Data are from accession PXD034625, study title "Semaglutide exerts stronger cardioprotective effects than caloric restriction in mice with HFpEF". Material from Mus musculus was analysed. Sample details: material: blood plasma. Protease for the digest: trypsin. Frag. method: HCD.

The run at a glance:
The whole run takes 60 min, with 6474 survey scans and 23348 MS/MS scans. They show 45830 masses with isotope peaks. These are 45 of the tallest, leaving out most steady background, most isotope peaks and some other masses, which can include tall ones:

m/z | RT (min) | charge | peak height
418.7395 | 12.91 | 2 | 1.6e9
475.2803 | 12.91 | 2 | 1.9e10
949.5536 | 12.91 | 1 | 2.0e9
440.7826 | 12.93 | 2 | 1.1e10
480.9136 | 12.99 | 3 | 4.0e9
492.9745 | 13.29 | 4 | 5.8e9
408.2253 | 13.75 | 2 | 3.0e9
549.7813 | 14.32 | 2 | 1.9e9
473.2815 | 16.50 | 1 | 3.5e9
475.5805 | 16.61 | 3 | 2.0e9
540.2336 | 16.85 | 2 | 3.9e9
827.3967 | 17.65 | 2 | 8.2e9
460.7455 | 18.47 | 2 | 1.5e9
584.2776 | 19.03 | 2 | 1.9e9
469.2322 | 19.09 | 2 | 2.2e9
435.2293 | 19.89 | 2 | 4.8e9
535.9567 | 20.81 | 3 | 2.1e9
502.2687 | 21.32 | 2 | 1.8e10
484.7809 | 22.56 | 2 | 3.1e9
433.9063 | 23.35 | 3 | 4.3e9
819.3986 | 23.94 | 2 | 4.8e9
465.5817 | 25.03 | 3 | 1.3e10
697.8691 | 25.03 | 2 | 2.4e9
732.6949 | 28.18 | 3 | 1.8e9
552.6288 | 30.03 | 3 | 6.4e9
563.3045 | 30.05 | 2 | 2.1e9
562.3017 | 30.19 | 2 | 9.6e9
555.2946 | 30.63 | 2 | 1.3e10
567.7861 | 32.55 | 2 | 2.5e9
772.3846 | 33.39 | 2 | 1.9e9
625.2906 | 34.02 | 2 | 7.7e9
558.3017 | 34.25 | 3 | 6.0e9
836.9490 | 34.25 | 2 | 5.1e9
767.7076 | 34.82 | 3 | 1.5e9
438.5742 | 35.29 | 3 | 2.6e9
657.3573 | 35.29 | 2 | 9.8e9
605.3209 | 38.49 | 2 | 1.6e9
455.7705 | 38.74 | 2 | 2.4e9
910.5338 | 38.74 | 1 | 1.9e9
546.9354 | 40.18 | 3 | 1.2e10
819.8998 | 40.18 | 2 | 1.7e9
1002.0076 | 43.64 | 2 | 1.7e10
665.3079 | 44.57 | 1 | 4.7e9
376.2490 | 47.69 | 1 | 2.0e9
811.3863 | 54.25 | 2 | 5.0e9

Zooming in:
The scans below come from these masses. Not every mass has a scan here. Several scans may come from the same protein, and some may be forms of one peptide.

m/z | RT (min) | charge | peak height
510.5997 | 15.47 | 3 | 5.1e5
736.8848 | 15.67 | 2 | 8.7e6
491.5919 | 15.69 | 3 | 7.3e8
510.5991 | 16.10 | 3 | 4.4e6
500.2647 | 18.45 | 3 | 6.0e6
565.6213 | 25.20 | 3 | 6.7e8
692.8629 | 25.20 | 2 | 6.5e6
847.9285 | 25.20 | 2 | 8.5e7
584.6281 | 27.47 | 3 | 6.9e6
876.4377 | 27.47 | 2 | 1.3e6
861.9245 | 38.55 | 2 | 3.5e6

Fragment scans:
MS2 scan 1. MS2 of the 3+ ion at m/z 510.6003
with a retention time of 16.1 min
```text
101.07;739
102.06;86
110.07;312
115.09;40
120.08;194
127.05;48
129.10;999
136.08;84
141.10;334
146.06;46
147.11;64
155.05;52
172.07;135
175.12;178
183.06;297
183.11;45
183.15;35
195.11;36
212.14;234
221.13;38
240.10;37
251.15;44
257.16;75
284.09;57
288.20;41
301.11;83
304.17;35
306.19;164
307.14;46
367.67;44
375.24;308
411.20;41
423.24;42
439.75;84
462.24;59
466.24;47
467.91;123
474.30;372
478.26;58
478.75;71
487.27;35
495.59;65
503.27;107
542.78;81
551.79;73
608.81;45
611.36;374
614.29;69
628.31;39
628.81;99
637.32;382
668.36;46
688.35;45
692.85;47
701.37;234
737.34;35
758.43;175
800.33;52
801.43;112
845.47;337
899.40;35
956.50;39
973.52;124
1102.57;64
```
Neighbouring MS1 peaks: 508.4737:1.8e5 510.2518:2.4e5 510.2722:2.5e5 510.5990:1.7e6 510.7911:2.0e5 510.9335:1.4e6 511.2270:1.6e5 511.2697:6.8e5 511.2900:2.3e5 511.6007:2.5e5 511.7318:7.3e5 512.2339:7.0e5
Peptide: (+57.02)-AKGNEQSFHVSLR
Certainty: probable
Source protein: H-2 class I histocompatibility antigen, Q10 alpha chain (H2-Q10, P01898)
Ions assigned:
```text
101.07;739 "a1+"
102.06;86 "Imm-E"
110.07;312 "Imm-H"
115.09;40 "unknown"
120.08;194 "b2-H2O++"
127.05;48 "unknown"
129.10;999 "unknown"
136.08;84 "unknown"
141.10;334 "unknown"
146.06;46 "unknown"
147.11;64 "unknown"
155.05;52 "unknown"
172.07;135 "GN internal"
175.12;178 "y1+"
183.06;297 "unknown"
183.11;45 "unknown"
183.15;35 "unknown"
195.11;36 "unknown"
212.14;234 "unknown"
221.13;38 "unknown"
240.10;37 "unknown"
251.15;44 "unknown"
257.16;75 "b2+"
284.09;57 "unknown"
288.20;41 "y2+"
301.11;83 "GNE internal"
304.17;35 "unknown"
306.19;164 "y5++"
307.14;46 "unknown"
367.67;44 "unknown"
375.24;308 "y3+"
411.20;41 "b4-NH3+"
423.24;42 "y7++"
439.75;84 "unknown"
462.24;59 "unknown"
466.24;47 "unknown"
467.91;123 "y12+++"
474.30;372 "y4+"
478.26;58 "y8-H2O++"
478.75;71 "y8-NH3++"
487.27;35 "y8++"
495.59;65 "unknown"
503.27;107 "unknown"
542.78;81 "y9-H2O++"
551.79;73 "y9++"
608.81;45 "y10++"
611.36;374 "y5+"
614.29;69 "unknown"
628.31;39 "y11-H2O++"
628.81;99 "y11-NH3++"
637.32;382 "y11++"
668.36;46 "unknown"
688.35;45 "unknown"
692.85;47 "y12-NH3++"
701.37;234 "y12++"
737.34;35 "unknown"
758.43;175 "y6+"
800.33;52 "unknown"
801.43;112 "unknown"
845.47;337 "y7+"
899.40;35 "unknown"
956.50;39 "y8-NH3+"
973.52;124 "y8+"
1102.57;64 "y9+"
```

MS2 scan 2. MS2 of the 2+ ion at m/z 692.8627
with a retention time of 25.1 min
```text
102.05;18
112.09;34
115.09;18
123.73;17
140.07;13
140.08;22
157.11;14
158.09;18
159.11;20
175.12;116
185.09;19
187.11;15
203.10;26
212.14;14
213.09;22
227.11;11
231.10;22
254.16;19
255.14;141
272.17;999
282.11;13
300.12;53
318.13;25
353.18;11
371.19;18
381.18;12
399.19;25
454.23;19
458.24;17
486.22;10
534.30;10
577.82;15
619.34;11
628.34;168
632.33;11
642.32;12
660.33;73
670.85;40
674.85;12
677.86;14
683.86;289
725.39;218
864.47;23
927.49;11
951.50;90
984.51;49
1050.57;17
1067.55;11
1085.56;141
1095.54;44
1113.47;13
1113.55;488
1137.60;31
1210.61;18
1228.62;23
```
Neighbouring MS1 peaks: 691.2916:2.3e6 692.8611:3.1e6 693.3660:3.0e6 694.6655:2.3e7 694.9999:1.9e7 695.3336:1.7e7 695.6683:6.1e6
Peptide: ETSVSRPGLGEPR
Certainty: secure
Source protein: H-2 class I histocompatibility antigen, Q10 alpha chain (H2-Q10, P01898)
Ions assigned:
```text
102.05;18 "a1+"
112.09;34 "Imm-R-NH3"
115.09;18 "unknown"
123.73;17 "unknown"
140.07;13 "unknown"
140.08;22 "unknown"
157.11;14 "y1-H2O+"
158.09;18 "y1-NH3+"
159.11;20 "SV-CO internal"
175.12;116 "y1+"
185.09;19 "unknown"
187.11;15 "SV internal"
203.10;26 "a2+"
212.14;14 "unknown"
213.09;22 "b2-H2O+"
227.11;11 "unknown"
231.10;22 "b2+"
254.16;19 "y2-H2O+"
255.14;141 "y2-NH3+"
272.17;999 "y2+"
282.11;13 "unknown"
300.12;53 "b3-H2O+"
318.13;25 "b3+"
353.18;11 "unknown"
371.19;18 "unknown"
381.18;12 "unknown"
399.19;25 "b4-H2O+"
454.23;19 "PGLGE internal"
458.24;17 "y4+"
486.22;10 "b5-H2O+"
534.30;10 "y10++"
577.82;15 "y11++"
619.34;11 "y12-H2O++"
628.34;168 "y6+"
632.33;11 "a6+"
642.32;12 "b6-H2O+"
660.33;73 "b6+"
670.85;40 "unknown"
674.85;12 "unknown"
677.86;14 "unknown"
683.86;289 "precursor-H2O++"
725.39;218 "y7+"
864.47;23 "y8-NH3+"
927.49;11 "b9+"
951.50;90 "y9-NH3+"
984.51;49 "b10+"
1050.57;17 "y10-NH3+"
1067.55;11 "unknown"
1085.56;141 "a11+"
1095.54;44 "b11-H2O+"
1113.47;13 "unknown"
1113.55;488 "b11+"
1137.60;31 "y11-NH3+"
1210.61;18 "b12+"
1228.62;23 "unknown"
```

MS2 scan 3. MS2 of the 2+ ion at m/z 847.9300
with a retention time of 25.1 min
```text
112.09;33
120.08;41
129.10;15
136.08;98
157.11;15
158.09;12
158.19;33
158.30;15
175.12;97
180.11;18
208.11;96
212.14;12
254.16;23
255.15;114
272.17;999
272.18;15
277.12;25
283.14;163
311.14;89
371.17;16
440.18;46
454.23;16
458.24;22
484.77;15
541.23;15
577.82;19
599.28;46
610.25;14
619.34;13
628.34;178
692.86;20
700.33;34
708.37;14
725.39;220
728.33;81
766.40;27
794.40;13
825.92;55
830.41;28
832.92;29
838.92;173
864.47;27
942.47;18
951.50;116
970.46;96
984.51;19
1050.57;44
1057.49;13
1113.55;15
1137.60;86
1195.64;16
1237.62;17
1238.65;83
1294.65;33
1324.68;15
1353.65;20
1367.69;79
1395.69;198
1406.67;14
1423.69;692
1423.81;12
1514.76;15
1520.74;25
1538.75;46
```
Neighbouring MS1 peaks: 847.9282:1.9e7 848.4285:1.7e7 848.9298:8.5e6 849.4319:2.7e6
Against scan 2, this peptide measures about 310.13 Da heavier. The two peak together, so the shorter may have broken off the longer in the ion source. Shared peaks include that scan's y1+, y2+, y4+, y6+, y7+ and y11++. Shifted by that mass: that scan's b2+ to 541.23 (b4+ here), b6+ to 970.46 (b8+ here), b9+ to 1237.62 (b11+ here), b10+ to 1294.65 (b12+ here), b11+ to 1423.69 (b13+ here).
Peptide: YFETSVSRPGLGEPR
Certainty: secure
Source protein: H-2 class I histocompatibility antigen, Q10 alpha chain (H2-Q10, P01898)
Ions assigned:
```text
112.09;33 "Imm-R-NH3"
120.08;41 "Imm-F"
129.10;15 "unknown"
136.08;98 "Imm-Y"
157.11;15 "y1-H2O+"
158.09;12 "y1-NH3+"
158.19;33 "unknown"
158.30;15 "unknown"
175.12;97 "y1+"
180.11;18 "unknown"
208.11;96 "unknown"
212.14;12 "unknown"
254.16;23 "y2-H2O+"
255.15;114 "y2-NH3+"
272.17;999 "y2+"
272.18;15 "unknown"
277.12;25 "FE internal"
283.14;163 "a2+"
311.14;89 "b2+"
371.17;16 "unknown"
440.18;46 "b3+"
454.23;16 "PGLGE internal"
458.24;22 "y4+"
484.77;15 "y9++"
541.23;15 "b4+"
577.82;19 "y11++"
599.28;46 "unknown"
610.25;14 "b5-H2O+"
619.34;13 "y12-H2O++"
628.34;178 "y6+"
692.86;20 "y13++"
700.33;34 "unknown"
708.37;14 "y7-NH3+"
725.39;220 "y7+"
728.33;81 "unknown"
766.40;27 "y14++"
794.40;13 "unknown"
825.92;55 "unknown"
830.41;28 "unknown"
832.92;29 "unknown"
838.92;173 "precursor-H2O++"
864.47;27 "y8-NH3+"
942.47;18 "a8+"
951.50;116 "y9-NH3+"
970.46;96 "b8+"
984.51;19 "unknown"
1050.57;44 "y10-NH3+"
1057.49;13 "unknown"
1113.55;15 "unknown"
1137.60;86 "y11-NH3+"
1195.64;16 "unknown"
1237.62;17 "b11+"
1238.65;83 "y12-NH3+"
1294.65;33 "b12+"
1324.68;15 "unknown"
1353.65;20 "unknown"
1367.69;79 "y13-NH3+"
1395.69;198 "a13+"
1406.67;14 "b13-NH3+"
1423.69;692 "b13+"
1423.81;12 "unknown"
1514.76;15 "y14-NH3+"
1520.74;25 "b14+"
1538.75;46 "unknown"
```

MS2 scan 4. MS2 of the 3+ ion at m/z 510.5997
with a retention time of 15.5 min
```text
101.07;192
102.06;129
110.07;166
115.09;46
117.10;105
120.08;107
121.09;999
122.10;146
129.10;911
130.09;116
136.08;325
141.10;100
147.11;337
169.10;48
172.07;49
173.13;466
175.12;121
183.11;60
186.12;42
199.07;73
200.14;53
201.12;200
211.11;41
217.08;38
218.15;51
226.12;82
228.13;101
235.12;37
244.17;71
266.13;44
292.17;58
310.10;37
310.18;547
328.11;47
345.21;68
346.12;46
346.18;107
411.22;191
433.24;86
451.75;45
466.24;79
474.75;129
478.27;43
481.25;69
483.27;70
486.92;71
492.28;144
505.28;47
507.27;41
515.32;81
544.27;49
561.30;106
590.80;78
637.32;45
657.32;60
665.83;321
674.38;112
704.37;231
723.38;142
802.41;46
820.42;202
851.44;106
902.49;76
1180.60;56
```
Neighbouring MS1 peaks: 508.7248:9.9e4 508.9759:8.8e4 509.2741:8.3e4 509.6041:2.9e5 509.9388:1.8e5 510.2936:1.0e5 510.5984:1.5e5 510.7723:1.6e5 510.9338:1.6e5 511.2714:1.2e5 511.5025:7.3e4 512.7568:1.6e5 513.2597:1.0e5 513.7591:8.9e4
Peptide: AKGNEQSFH(+57.02)VSLR
Certainty: outside chance
Source protein: H-2 class I histocompatibility antigen, Q10 alpha chain (H2-Q10, P01898), if the peptide is right
Ions assigned:
```text
101.07;192 "Imm-Q"
102.06;129 "Imm-E"
110.07;166 "Imm-H"
115.09;46 "unknown"
117.10;105 "unknown"
120.08;107 "b3-H2O++"
121.09;999 "unknown"
122.10;146 "unknown"
129.10;911 "unknown"
130.09;116 "unknown"
136.08;325 "unknown"
141.10;100 "unknown"
147.11;337 "unknown"
169.10;48 "unknown"
172.07;49 "unknown"
173.13;466 "unknown"
175.12;121 "y1+"
183.11;60 "b2-NH3+"
186.12;42 "unknown"
199.07;73 "unknown"
200.14;53 "b2+"
201.12;200 "unknown"
211.11;41 "unknown"
217.08;38 "unknown"
218.15;51 "unknown"
226.12;82 "unknown"
228.13;101 "unknown"
235.12;37 "unknown"
244.17;71 "unknown"
266.13;44 "unknown"
292.17;58 "unknown"
310.10;37 "unknown"
310.18;547 "unknown"
328.11;47 "unknown"
345.21;68 "unknown"
346.12;46 "unknown"
346.18;107 "unknown"
411.22;191 "unknown"
433.24;86 "unknown"
451.75;45 "y7++"
466.24;79 "unknown"
474.75;129 "unknown"
478.27;43 "unknown"
481.25;69 "unknown"
483.27;70 "unknown"
486.92;71 "y12+++"
492.28;144 "unknown"
505.28;47 "unknown"
507.27;41 "y8-NH3++"
515.32;81 "unknown"
544.27;49 "unknown"
561.30;106 "unknown"
590.80;78 "unknown"
637.32;45 "y10++"
657.32;60 "y11-NH3++"
665.83;321 "y11++"
674.38;112 "unknown"
704.37;231 "unknown"
723.38;142 "unknown"
802.41;46 "unknown"
820.42;202 "unknown"
851.44;106 "unknown"
902.49;76 "y7+"
1180.60;56 "unknown"
```

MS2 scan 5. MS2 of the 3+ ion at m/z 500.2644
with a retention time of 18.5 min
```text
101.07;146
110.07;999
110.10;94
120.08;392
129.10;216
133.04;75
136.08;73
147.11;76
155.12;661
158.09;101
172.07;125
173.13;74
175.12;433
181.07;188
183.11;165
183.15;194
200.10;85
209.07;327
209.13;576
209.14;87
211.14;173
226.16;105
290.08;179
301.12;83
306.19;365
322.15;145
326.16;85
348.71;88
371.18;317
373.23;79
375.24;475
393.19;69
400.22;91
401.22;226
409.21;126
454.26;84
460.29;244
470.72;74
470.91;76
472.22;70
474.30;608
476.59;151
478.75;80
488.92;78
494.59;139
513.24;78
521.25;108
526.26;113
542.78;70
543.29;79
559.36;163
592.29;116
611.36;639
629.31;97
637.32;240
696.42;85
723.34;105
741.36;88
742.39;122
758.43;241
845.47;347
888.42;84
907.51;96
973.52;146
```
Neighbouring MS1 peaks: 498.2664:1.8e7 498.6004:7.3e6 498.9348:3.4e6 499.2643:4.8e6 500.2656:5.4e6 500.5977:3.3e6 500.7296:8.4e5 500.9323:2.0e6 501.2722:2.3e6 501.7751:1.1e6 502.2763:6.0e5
Against scan 1, this peptide measures about 31.01 Da lighter. Recurring here: that scan's y3+, y4+, y5+, y5++, y6+, y7+, y8+ and y11++. Moved by the same mass: scan 1's b2+ to 226.16.
Peptide: (+26.02)-AKGNEQSFHVSLR
Certainty: probable
Source protein: H-2 class I histocompatibility antigen, Q10 alpha chain (H2-Q10, P01898)
Ions assigned:
```text
101.07;146 "Imm-Q"
110.07;999 "Imm-H"
110.10;94 "unknown"
120.08;392 "Imm-F"
129.10;216 "unknown"
133.04;75 "unknown"
136.08;73 "unknown"
147.11;76 "unknown"
155.12;661 "unknown"
158.09;101 "y1-NH3+"
172.07;125 "GN internal"
173.13;74 "unknown"
175.12;433 "y1+"
181.07;188 "unknown"
183.11;165 "unknown"
183.15;194 "unknown"
200.10;85 "unknown"
209.07;327 "unknown"
209.13;576 "b2-NH3+"
209.14;87 "unknown"
211.14;173 "unknown"
226.16;105 "b2+"
290.08;179 "unknown"
301.12;83 "GNE internal"
306.19;365 "y5++"
322.15;145 "unknown"
326.16;85 "unknown"
348.71;88 "unknown"
371.18;317 "unknown"
373.23;79 "unknown"
375.24;475 "y3+"
393.19;69 "unknown"
400.22;91 "unknown"
401.22;226 "unknown"
409.21;126 "unknown"
454.26;84 "unknown"
460.29;244 "unknown"
470.72;74 "unknown"
470.91;76 "unknown"
472.22;70 "unknown"
474.30;608 "y4+"
476.59;151 "unknown"
478.75;80 "y8-NH3++"
488.92;78 "unknown"
494.59;139 "precursor-NH3+++"
513.24;78 "b9++"
521.25;108 "unknown"
526.26;113 "b5+"
542.78;70 "y9-H2O++"
543.29;79 "y9-H2O++ M+1"
559.36;163 "unknown"
592.29;116 "unknown"
611.36;639 "y5+"
629.31;97 "unknown"
637.32;240 "y11++"
696.42;85 "unknown"
723.34;105 "b7-H2O+"
741.36;88 "b7+"
742.39;122 "unknown"
758.43;241 "y6+"
845.47;347 "y7+"
888.42;84 "b8+"
907.51;96 "unknown"
973.52;146 "y8+"
```

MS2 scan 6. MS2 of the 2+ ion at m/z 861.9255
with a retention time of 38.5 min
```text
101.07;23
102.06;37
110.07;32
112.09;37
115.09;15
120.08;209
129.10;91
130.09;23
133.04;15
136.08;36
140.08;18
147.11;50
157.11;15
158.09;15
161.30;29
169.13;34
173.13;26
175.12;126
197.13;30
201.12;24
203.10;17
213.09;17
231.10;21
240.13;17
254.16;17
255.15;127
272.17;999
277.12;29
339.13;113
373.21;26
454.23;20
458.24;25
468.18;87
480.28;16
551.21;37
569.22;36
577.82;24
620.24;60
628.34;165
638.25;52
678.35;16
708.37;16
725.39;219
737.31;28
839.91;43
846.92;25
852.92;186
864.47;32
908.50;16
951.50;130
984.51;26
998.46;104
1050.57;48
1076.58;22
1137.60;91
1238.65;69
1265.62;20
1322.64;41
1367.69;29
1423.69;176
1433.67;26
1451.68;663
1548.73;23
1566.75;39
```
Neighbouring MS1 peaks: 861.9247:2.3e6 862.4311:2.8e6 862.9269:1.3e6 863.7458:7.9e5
Against scan 3, the neutral mass is about 27.99 Da heavier. The peaks in common include that scan's y1+, y2+, y4+, y6+, y7+ and y11++. Moved by the same mass: scan 3's b2+ to 339.13, b3+ to 468.18, b4+ to 569.22, b8+ to 998.46, b11+ to 1265.62.
Peptide: (+27.99)-YFETSVSRPGLGEPR
Certainty: probable
Source protein: H-2 class I histocompatibility antigen, Q10 alpha chain (H2-Q10, P01898)
Ions assigned:
```text
101.07;23 "unknown"
102.06;37 "Imm-E"
110.07;32 "unknown"
112.09;37 "Imm-R-NH3"
115.09;15 "unknown"
120.08;209 "Imm-F"
129.10;91 "unknown"
130.09;23 "unknown"
133.04;15 "unknown"
136.08;36 "Imm-Y"
140.08;18 "unknown"
147.11;50 "unknown"
157.11;15 "y1-H2O+"
158.09;15 "y1-NH3+"
161.30;29 "unknown"
169.13;34 "unknown"
173.13;26 "unknown"
175.12;126 "y1+"
197.13;30 "unknown"
201.12;24 "unknown"
203.10;17 "ET-CO internal"
213.09;17 "ET-H2O internal"
231.10;21 "ET internal"
240.13;17 "unknown"
254.16;17 "y2-H2O+"
255.15;127 "y2-NH3+"
272.17;999 "y2+"
277.12;29 "FE internal"
339.13;113 "b2+"
373.21;26 "unknown"
454.23;20 "PGLGE internal"
458.24;25 "y4+"
468.18;87 "b3+"
480.28;16 "unknown"
551.21;37 "b4-H2O+"
569.22;36 "b4+"
577.82;24 "y11++"
620.24;60 "unknown"
628.34;165 "y6+"
638.25;52 "b5-H2O+"
678.35;16 "unknown"
708.37;16 "y7-NH3+"
725.39;219 "y7+"
737.31;28 "b6-H2O+"
839.91;43 "unknown"
846.92;25 "unknown"
852.92;186 "precursor-H2O++"
864.47;32 "y8-NH3+"
908.50;16 "unknown"
951.50;130 "y9-NH3+"
984.51;26 "unknown"
998.46;104 "b8+"
1050.57;48 "y10-NH3+"
1076.58;22 "unknown"
1137.60;91 "y11-NH3+"
1238.65;69 "y12-NH3+"
1265.62;20 "b11+"
1322.64;41 "b12+"
1367.69;29 "y13-NH3+"
1423.69;176 "a13+"
1433.67;26 "b13-H2O+"
1451.68;663 "b13+"
1548.73;23 "b14+"
1566.75;39 "unknown"
```

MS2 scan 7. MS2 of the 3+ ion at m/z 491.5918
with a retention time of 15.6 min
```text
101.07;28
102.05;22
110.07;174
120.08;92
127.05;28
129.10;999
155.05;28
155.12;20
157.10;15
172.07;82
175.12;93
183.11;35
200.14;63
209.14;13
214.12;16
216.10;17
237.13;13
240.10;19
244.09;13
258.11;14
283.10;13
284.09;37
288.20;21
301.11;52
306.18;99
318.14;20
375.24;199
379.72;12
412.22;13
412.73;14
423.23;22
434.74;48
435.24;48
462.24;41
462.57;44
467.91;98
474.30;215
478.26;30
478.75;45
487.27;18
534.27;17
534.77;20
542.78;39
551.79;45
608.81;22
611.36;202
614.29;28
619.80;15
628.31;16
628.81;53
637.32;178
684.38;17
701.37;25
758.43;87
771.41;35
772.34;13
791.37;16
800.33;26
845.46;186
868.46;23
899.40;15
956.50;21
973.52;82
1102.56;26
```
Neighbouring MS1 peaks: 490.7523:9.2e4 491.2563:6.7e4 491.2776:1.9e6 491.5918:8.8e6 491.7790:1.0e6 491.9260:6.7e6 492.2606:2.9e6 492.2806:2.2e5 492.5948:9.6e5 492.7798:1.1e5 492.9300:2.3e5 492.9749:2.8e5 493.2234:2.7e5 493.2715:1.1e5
Relative to scan 1, the neutral mass is about 57.03 Da lighter. Recurring here: that scan's y8+, y8++, y9+, y9++, y10++, y11++, y12++ and y12+++. Moved by the same mass: that scan's b2+ to 200.14.
Peptide: AKGNEQSFHVSLR
Certainty: secure
Source protein: H-2 class I histocompatibility antigen, Q10 alpha chain (H2-Q10, P01898)
Ions assigned:
```text
101.07;28 "Imm-Q"
102.05;22 "Imm-E"
110.07;174 "Imm-H"
120.08;92 "b3-H2O++"
127.05;28 "unknown"
129.10;999 "unknown"
155.05;28 "unknown"
155.12;20 "unknown"
157.10;15 "unknown"
172.07;82 "GN internal"
175.12;93 "y1+"
183.11;35 "b2-NH3+"
200.14;63 "b2+"
209.14;13 "HV-CO internal"
214.12;16 "unknown"
216.10;17 "QS internal"
237.13;13 "HV internal"
240.10;19 "EQ-H2O internal"
244.09;13 "NE internal"
258.11;14 "EQ internal"
283.10;13 "GNE-H2O internal"
284.09;37 "unknown"
288.20;21 "y2+"
301.11;52 "GNE internal"
306.18;99 "y5++"
318.14;20 "unknown"
375.24;199 "y3+"
379.72;12 "y6++"
412.22;13 "unknown"
412.73;14 "unknown"
423.23;22 "y7++"
434.74;48 "unknown"
435.24;48 "unknown"
462.24;41 "unknown"
462.57;44 "unknown"
467.91;98 "y12+++"
474.30;215 "y4+"
478.26;30 "y8-H2O++"
478.75;45 "y8-NH3++"
487.27;18 "y8++"
534.27;17 "unknown"
534.77;20 "unknown"
542.78;39 "y9-H2O++"
551.79;45 "y9++"
608.81;22 "y10++"
611.36;202 "y5+"
614.29;28 "unknown"
619.80;15 "unknown"
628.31;16 "b6+"
628.81;53 "y11-NH3++"
637.32;178 "y11++"
684.38;17 "unknown"
701.37;25 "y12++"
758.43;87 "y6+"
771.41;35 "unknown"
772.34;13 "unknown"
791.37;16 "unknown"
800.33;26 "unknown"
845.46;186 "y7+"
868.46;23 "unknown"
899.40;15 "unknown"
956.50;21 "y8-NH3+"
973.52;82 "y8+"
1102.56;26 "y9+"
```

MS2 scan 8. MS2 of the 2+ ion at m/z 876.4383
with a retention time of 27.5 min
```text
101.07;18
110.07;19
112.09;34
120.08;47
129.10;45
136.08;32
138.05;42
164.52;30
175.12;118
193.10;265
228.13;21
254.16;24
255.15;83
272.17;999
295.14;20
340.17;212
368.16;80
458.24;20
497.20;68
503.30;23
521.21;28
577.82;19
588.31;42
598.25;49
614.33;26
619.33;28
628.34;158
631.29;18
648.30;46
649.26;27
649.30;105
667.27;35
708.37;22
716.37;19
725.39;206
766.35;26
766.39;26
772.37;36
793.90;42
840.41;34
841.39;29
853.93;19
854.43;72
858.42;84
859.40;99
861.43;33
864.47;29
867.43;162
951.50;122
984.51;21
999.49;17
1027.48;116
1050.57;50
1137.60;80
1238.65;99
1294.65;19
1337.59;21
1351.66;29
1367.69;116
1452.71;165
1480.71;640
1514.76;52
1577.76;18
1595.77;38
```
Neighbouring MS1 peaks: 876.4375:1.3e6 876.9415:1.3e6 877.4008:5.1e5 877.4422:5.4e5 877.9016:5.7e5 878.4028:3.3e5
Relative to scan 3, the neutral mass is about 57.02 Da heavier. The peaks in common include that scan's y1+, y2+, y4+, y6+, y7+, y11++ and y14++. Moved by the same mass: that scan's b2+ to 368.16, b3+ to 497.20, b4+ to 598.25, b8+ to 1027.48, b11+ to 1294.65.
Peptide: (+57.02)-YFETSVSRPGLGEPR
Certainty: probable
Source protein: H-2 class I histocompatibility antigen, Q10 alpha chain (H2-Q10, P01898)
Ions assigned:
```text
101.07;18 "unknown"
110.07;19 "unknown"
112.09;34 "Imm-R-NH3"
120.08;47 "Imm-F"
129.10;45 "unknown"
136.08;32 "Imm-Y"
138.05;42 "unknown"
164.52;30 "unknown"
175.12;118 "y1+"
193.10;265 "a1+"
228.13;21 "GLG internal"
254.16;24 "y2-H2O+"
255.15;83 "y2-NH3+"
272.17;999 "y2+"
295.14;20 "unknown"
340.17;212 "a2+"
368.16;80 "b2+"
458.24;20 "y4+"
497.20;68 "b3+"
503.30;23 "unknown"
521.21;28 "unknown"
577.82;19 "y11++"
588.31;42 "unknown"
598.25;49 "b4+"
614.33;26 "unknown"
619.33;28 "y12-H2O++"
628.34;158 "y6+"
631.29;18 "unknown"
648.30;46 "unknown"
649.26;27 "unknown"
649.30;105 "unknown"
667.27;35 "b5-H2O+"
708.37;22 "y7-NH3+"
716.37;19 "unknown"
725.39;206 "y7+"
766.35;26 "unknown"
766.39;26 "y14++"
772.37;36 "unknown"
793.90;42 "unknown"
840.41;34 "unknown"
841.39;29 "unknown"
853.93;19 "unknown"
854.43;72 "unknown"
858.42;84 "unknown"
859.40;99 "unknown"
861.43;33 "unknown"
864.47;29 "y8-NH3+"
867.43;162 "precursor-H2O++"
951.50;122 "y9-NH3+"
984.51;21 "unknown"
999.49;17 "a8+"
1027.48;116 "b8+"
1050.57;50 "y10-NH3+"
1137.60;80 "y11-NH3+"
1238.65;99 "y12-NH3+"
1294.65;19 "b11+"
1337.59;21 "unknown"
1351.66;29 "b12+"
1367.69;116 "y13-NH3+"
1452.71;165 "a13+"
1480.71;640 "b13+"
1514.76;52 "y14-NH3+"
1577.76;18 "b14+"
1595.77;38 "unknown"
```

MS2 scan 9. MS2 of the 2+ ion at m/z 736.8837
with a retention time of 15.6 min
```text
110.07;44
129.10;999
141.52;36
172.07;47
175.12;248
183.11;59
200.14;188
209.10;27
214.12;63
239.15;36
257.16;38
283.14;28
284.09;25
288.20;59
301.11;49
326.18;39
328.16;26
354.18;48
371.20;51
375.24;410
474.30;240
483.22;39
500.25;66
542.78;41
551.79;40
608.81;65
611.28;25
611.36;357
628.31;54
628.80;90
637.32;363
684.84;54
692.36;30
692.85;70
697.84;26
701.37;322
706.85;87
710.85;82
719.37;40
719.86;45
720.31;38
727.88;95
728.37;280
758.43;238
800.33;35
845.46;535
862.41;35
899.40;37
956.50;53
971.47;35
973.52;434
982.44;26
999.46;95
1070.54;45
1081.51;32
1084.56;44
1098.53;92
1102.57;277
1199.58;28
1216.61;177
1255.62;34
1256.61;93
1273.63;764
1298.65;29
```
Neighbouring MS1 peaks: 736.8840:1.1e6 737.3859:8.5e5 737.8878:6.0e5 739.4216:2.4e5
Same neutral mass as scan 7, at another charge and at about the same time. Shared peaks include scan 7's y6+, y7+, y8+, y9+, y9++, y10++, y11++ and y12++.
Peptide: AKGNEQSFHVSLR
Certainty: secure
Source protein: H-2 class I histocompatibility antigen, Q10 alpha chain (H2-Q10, P01898)
Ions assigned:
```text
110.07;44 "Imm-H"
129.10;999 "unknown"
141.52;36 "unknown"
172.07;47 "GN internal"
175.12;248 "y1+"
183.11;59 "b2-NH3+"
200.14;188 "b2+"
209.10;27 "unknown"
214.12;63 "unknown"
239.15;36 "b3-H2O+"
257.16;38 "b3+"
283.14;28 "unknown"
284.09;25 "unknown"
288.20;59 "y2+"
301.11;49 "GNE internal"
326.18;39 "unknown"
328.16;26 "unknown"
354.18;48 "b4-NH3+"
371.20;51 "b4+"
375.24;410 "y3+"
474.30;240 "y4+"
483.22;39 "b5-NH3+"
500.25;66 "b5+"
542.78;41 "y9-H2O++"
551.79;40 "y9++"
608.81;65 "y10++"
611.28;25 "b6-NH3+"
611.36;357 "y5+"
628.31;54 "b6+"
628.80;90 "y11-NH3++"
637.32;363 "y11++"
684.84;54 "unknown"
692.36;30 "y12-H2O++"
692.85;70 "y12-NH3++"
697.84;26 "unknown"
701.37;322 "y12++"
706.85;87 "unknown"
710.85;82 "unknown"
719.37;40 "unknown"
719.86;45 "unknown"
720.31;38 "unknown"
727.88;95 "precursor-H2O++"
728.37;280 "precursor-NH3++"
758.43;238 "y6+"
800.33;35 "unknown"
845.46;535 "y7+"
862.41;35 "b8+"
899.40;37 "unknown"
956.50;53 "y8-NH3+"
971.47;35 "a9+"
973.52;434 "y8+"
982.44;26 "b9-NH3+"
999.46;95 "b9+"
1070.54;45 "a10+"
1081.51;32 "b10-NH3+"
1084.56;44 "y9-H2O+"
1098.53;92 "b10+"
1102.57;277 "y9+"
1199.58;28 "y10-NH3+"
1216.61;177 "y10+"
1255.62;34 "y11-H2O+"
1256.61;93 "y11-NH3+"
1273.63;764 "y11+"
1298.65;29 "b12+"
```

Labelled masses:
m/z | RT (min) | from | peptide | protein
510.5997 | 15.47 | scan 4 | AKGNEQSFH(+57.02)VSLR (only a guess) | H2-Q10, if the peptide is right
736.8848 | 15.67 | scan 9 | AKGNEQSFHVSLR | H2-Q10
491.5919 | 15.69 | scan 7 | AKGNEQSFHVSLR | H2-Q10
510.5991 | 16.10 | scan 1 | (+57.02)-AKGNEQSFHVSLR | H2-Q10
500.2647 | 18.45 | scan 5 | (+26.02)-AKGNEQSFHVSLR | H2-Q10
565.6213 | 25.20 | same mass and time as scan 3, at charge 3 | YFETSVSRPGLGEPR | H2-Q10
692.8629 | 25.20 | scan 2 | ETSVSRPGLGEPR | H2-Q10
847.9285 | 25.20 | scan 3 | YFETSVSRPGLGEPR | H2-Q10
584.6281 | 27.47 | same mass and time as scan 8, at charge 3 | (+57.02)-YFETSVSRPGLGEPR | H2-Q10
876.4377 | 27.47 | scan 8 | (+57.02)-YFETSVSRPGLGEPR | H2-Q10
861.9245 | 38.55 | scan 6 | (+27.99)-YFETSVSRPGLGEPR | H2-Q10

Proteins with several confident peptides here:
- Scans 1, 2, 3, 5, 6, 7, 8 and 9: 3 peptides of H-2 class I histocompatibility antigen, Q10 alpha chain (H2-Q10, P01898). These scans cover residues 31-45 and 91-103 of its 325 residues. Scan 4 may belong here too.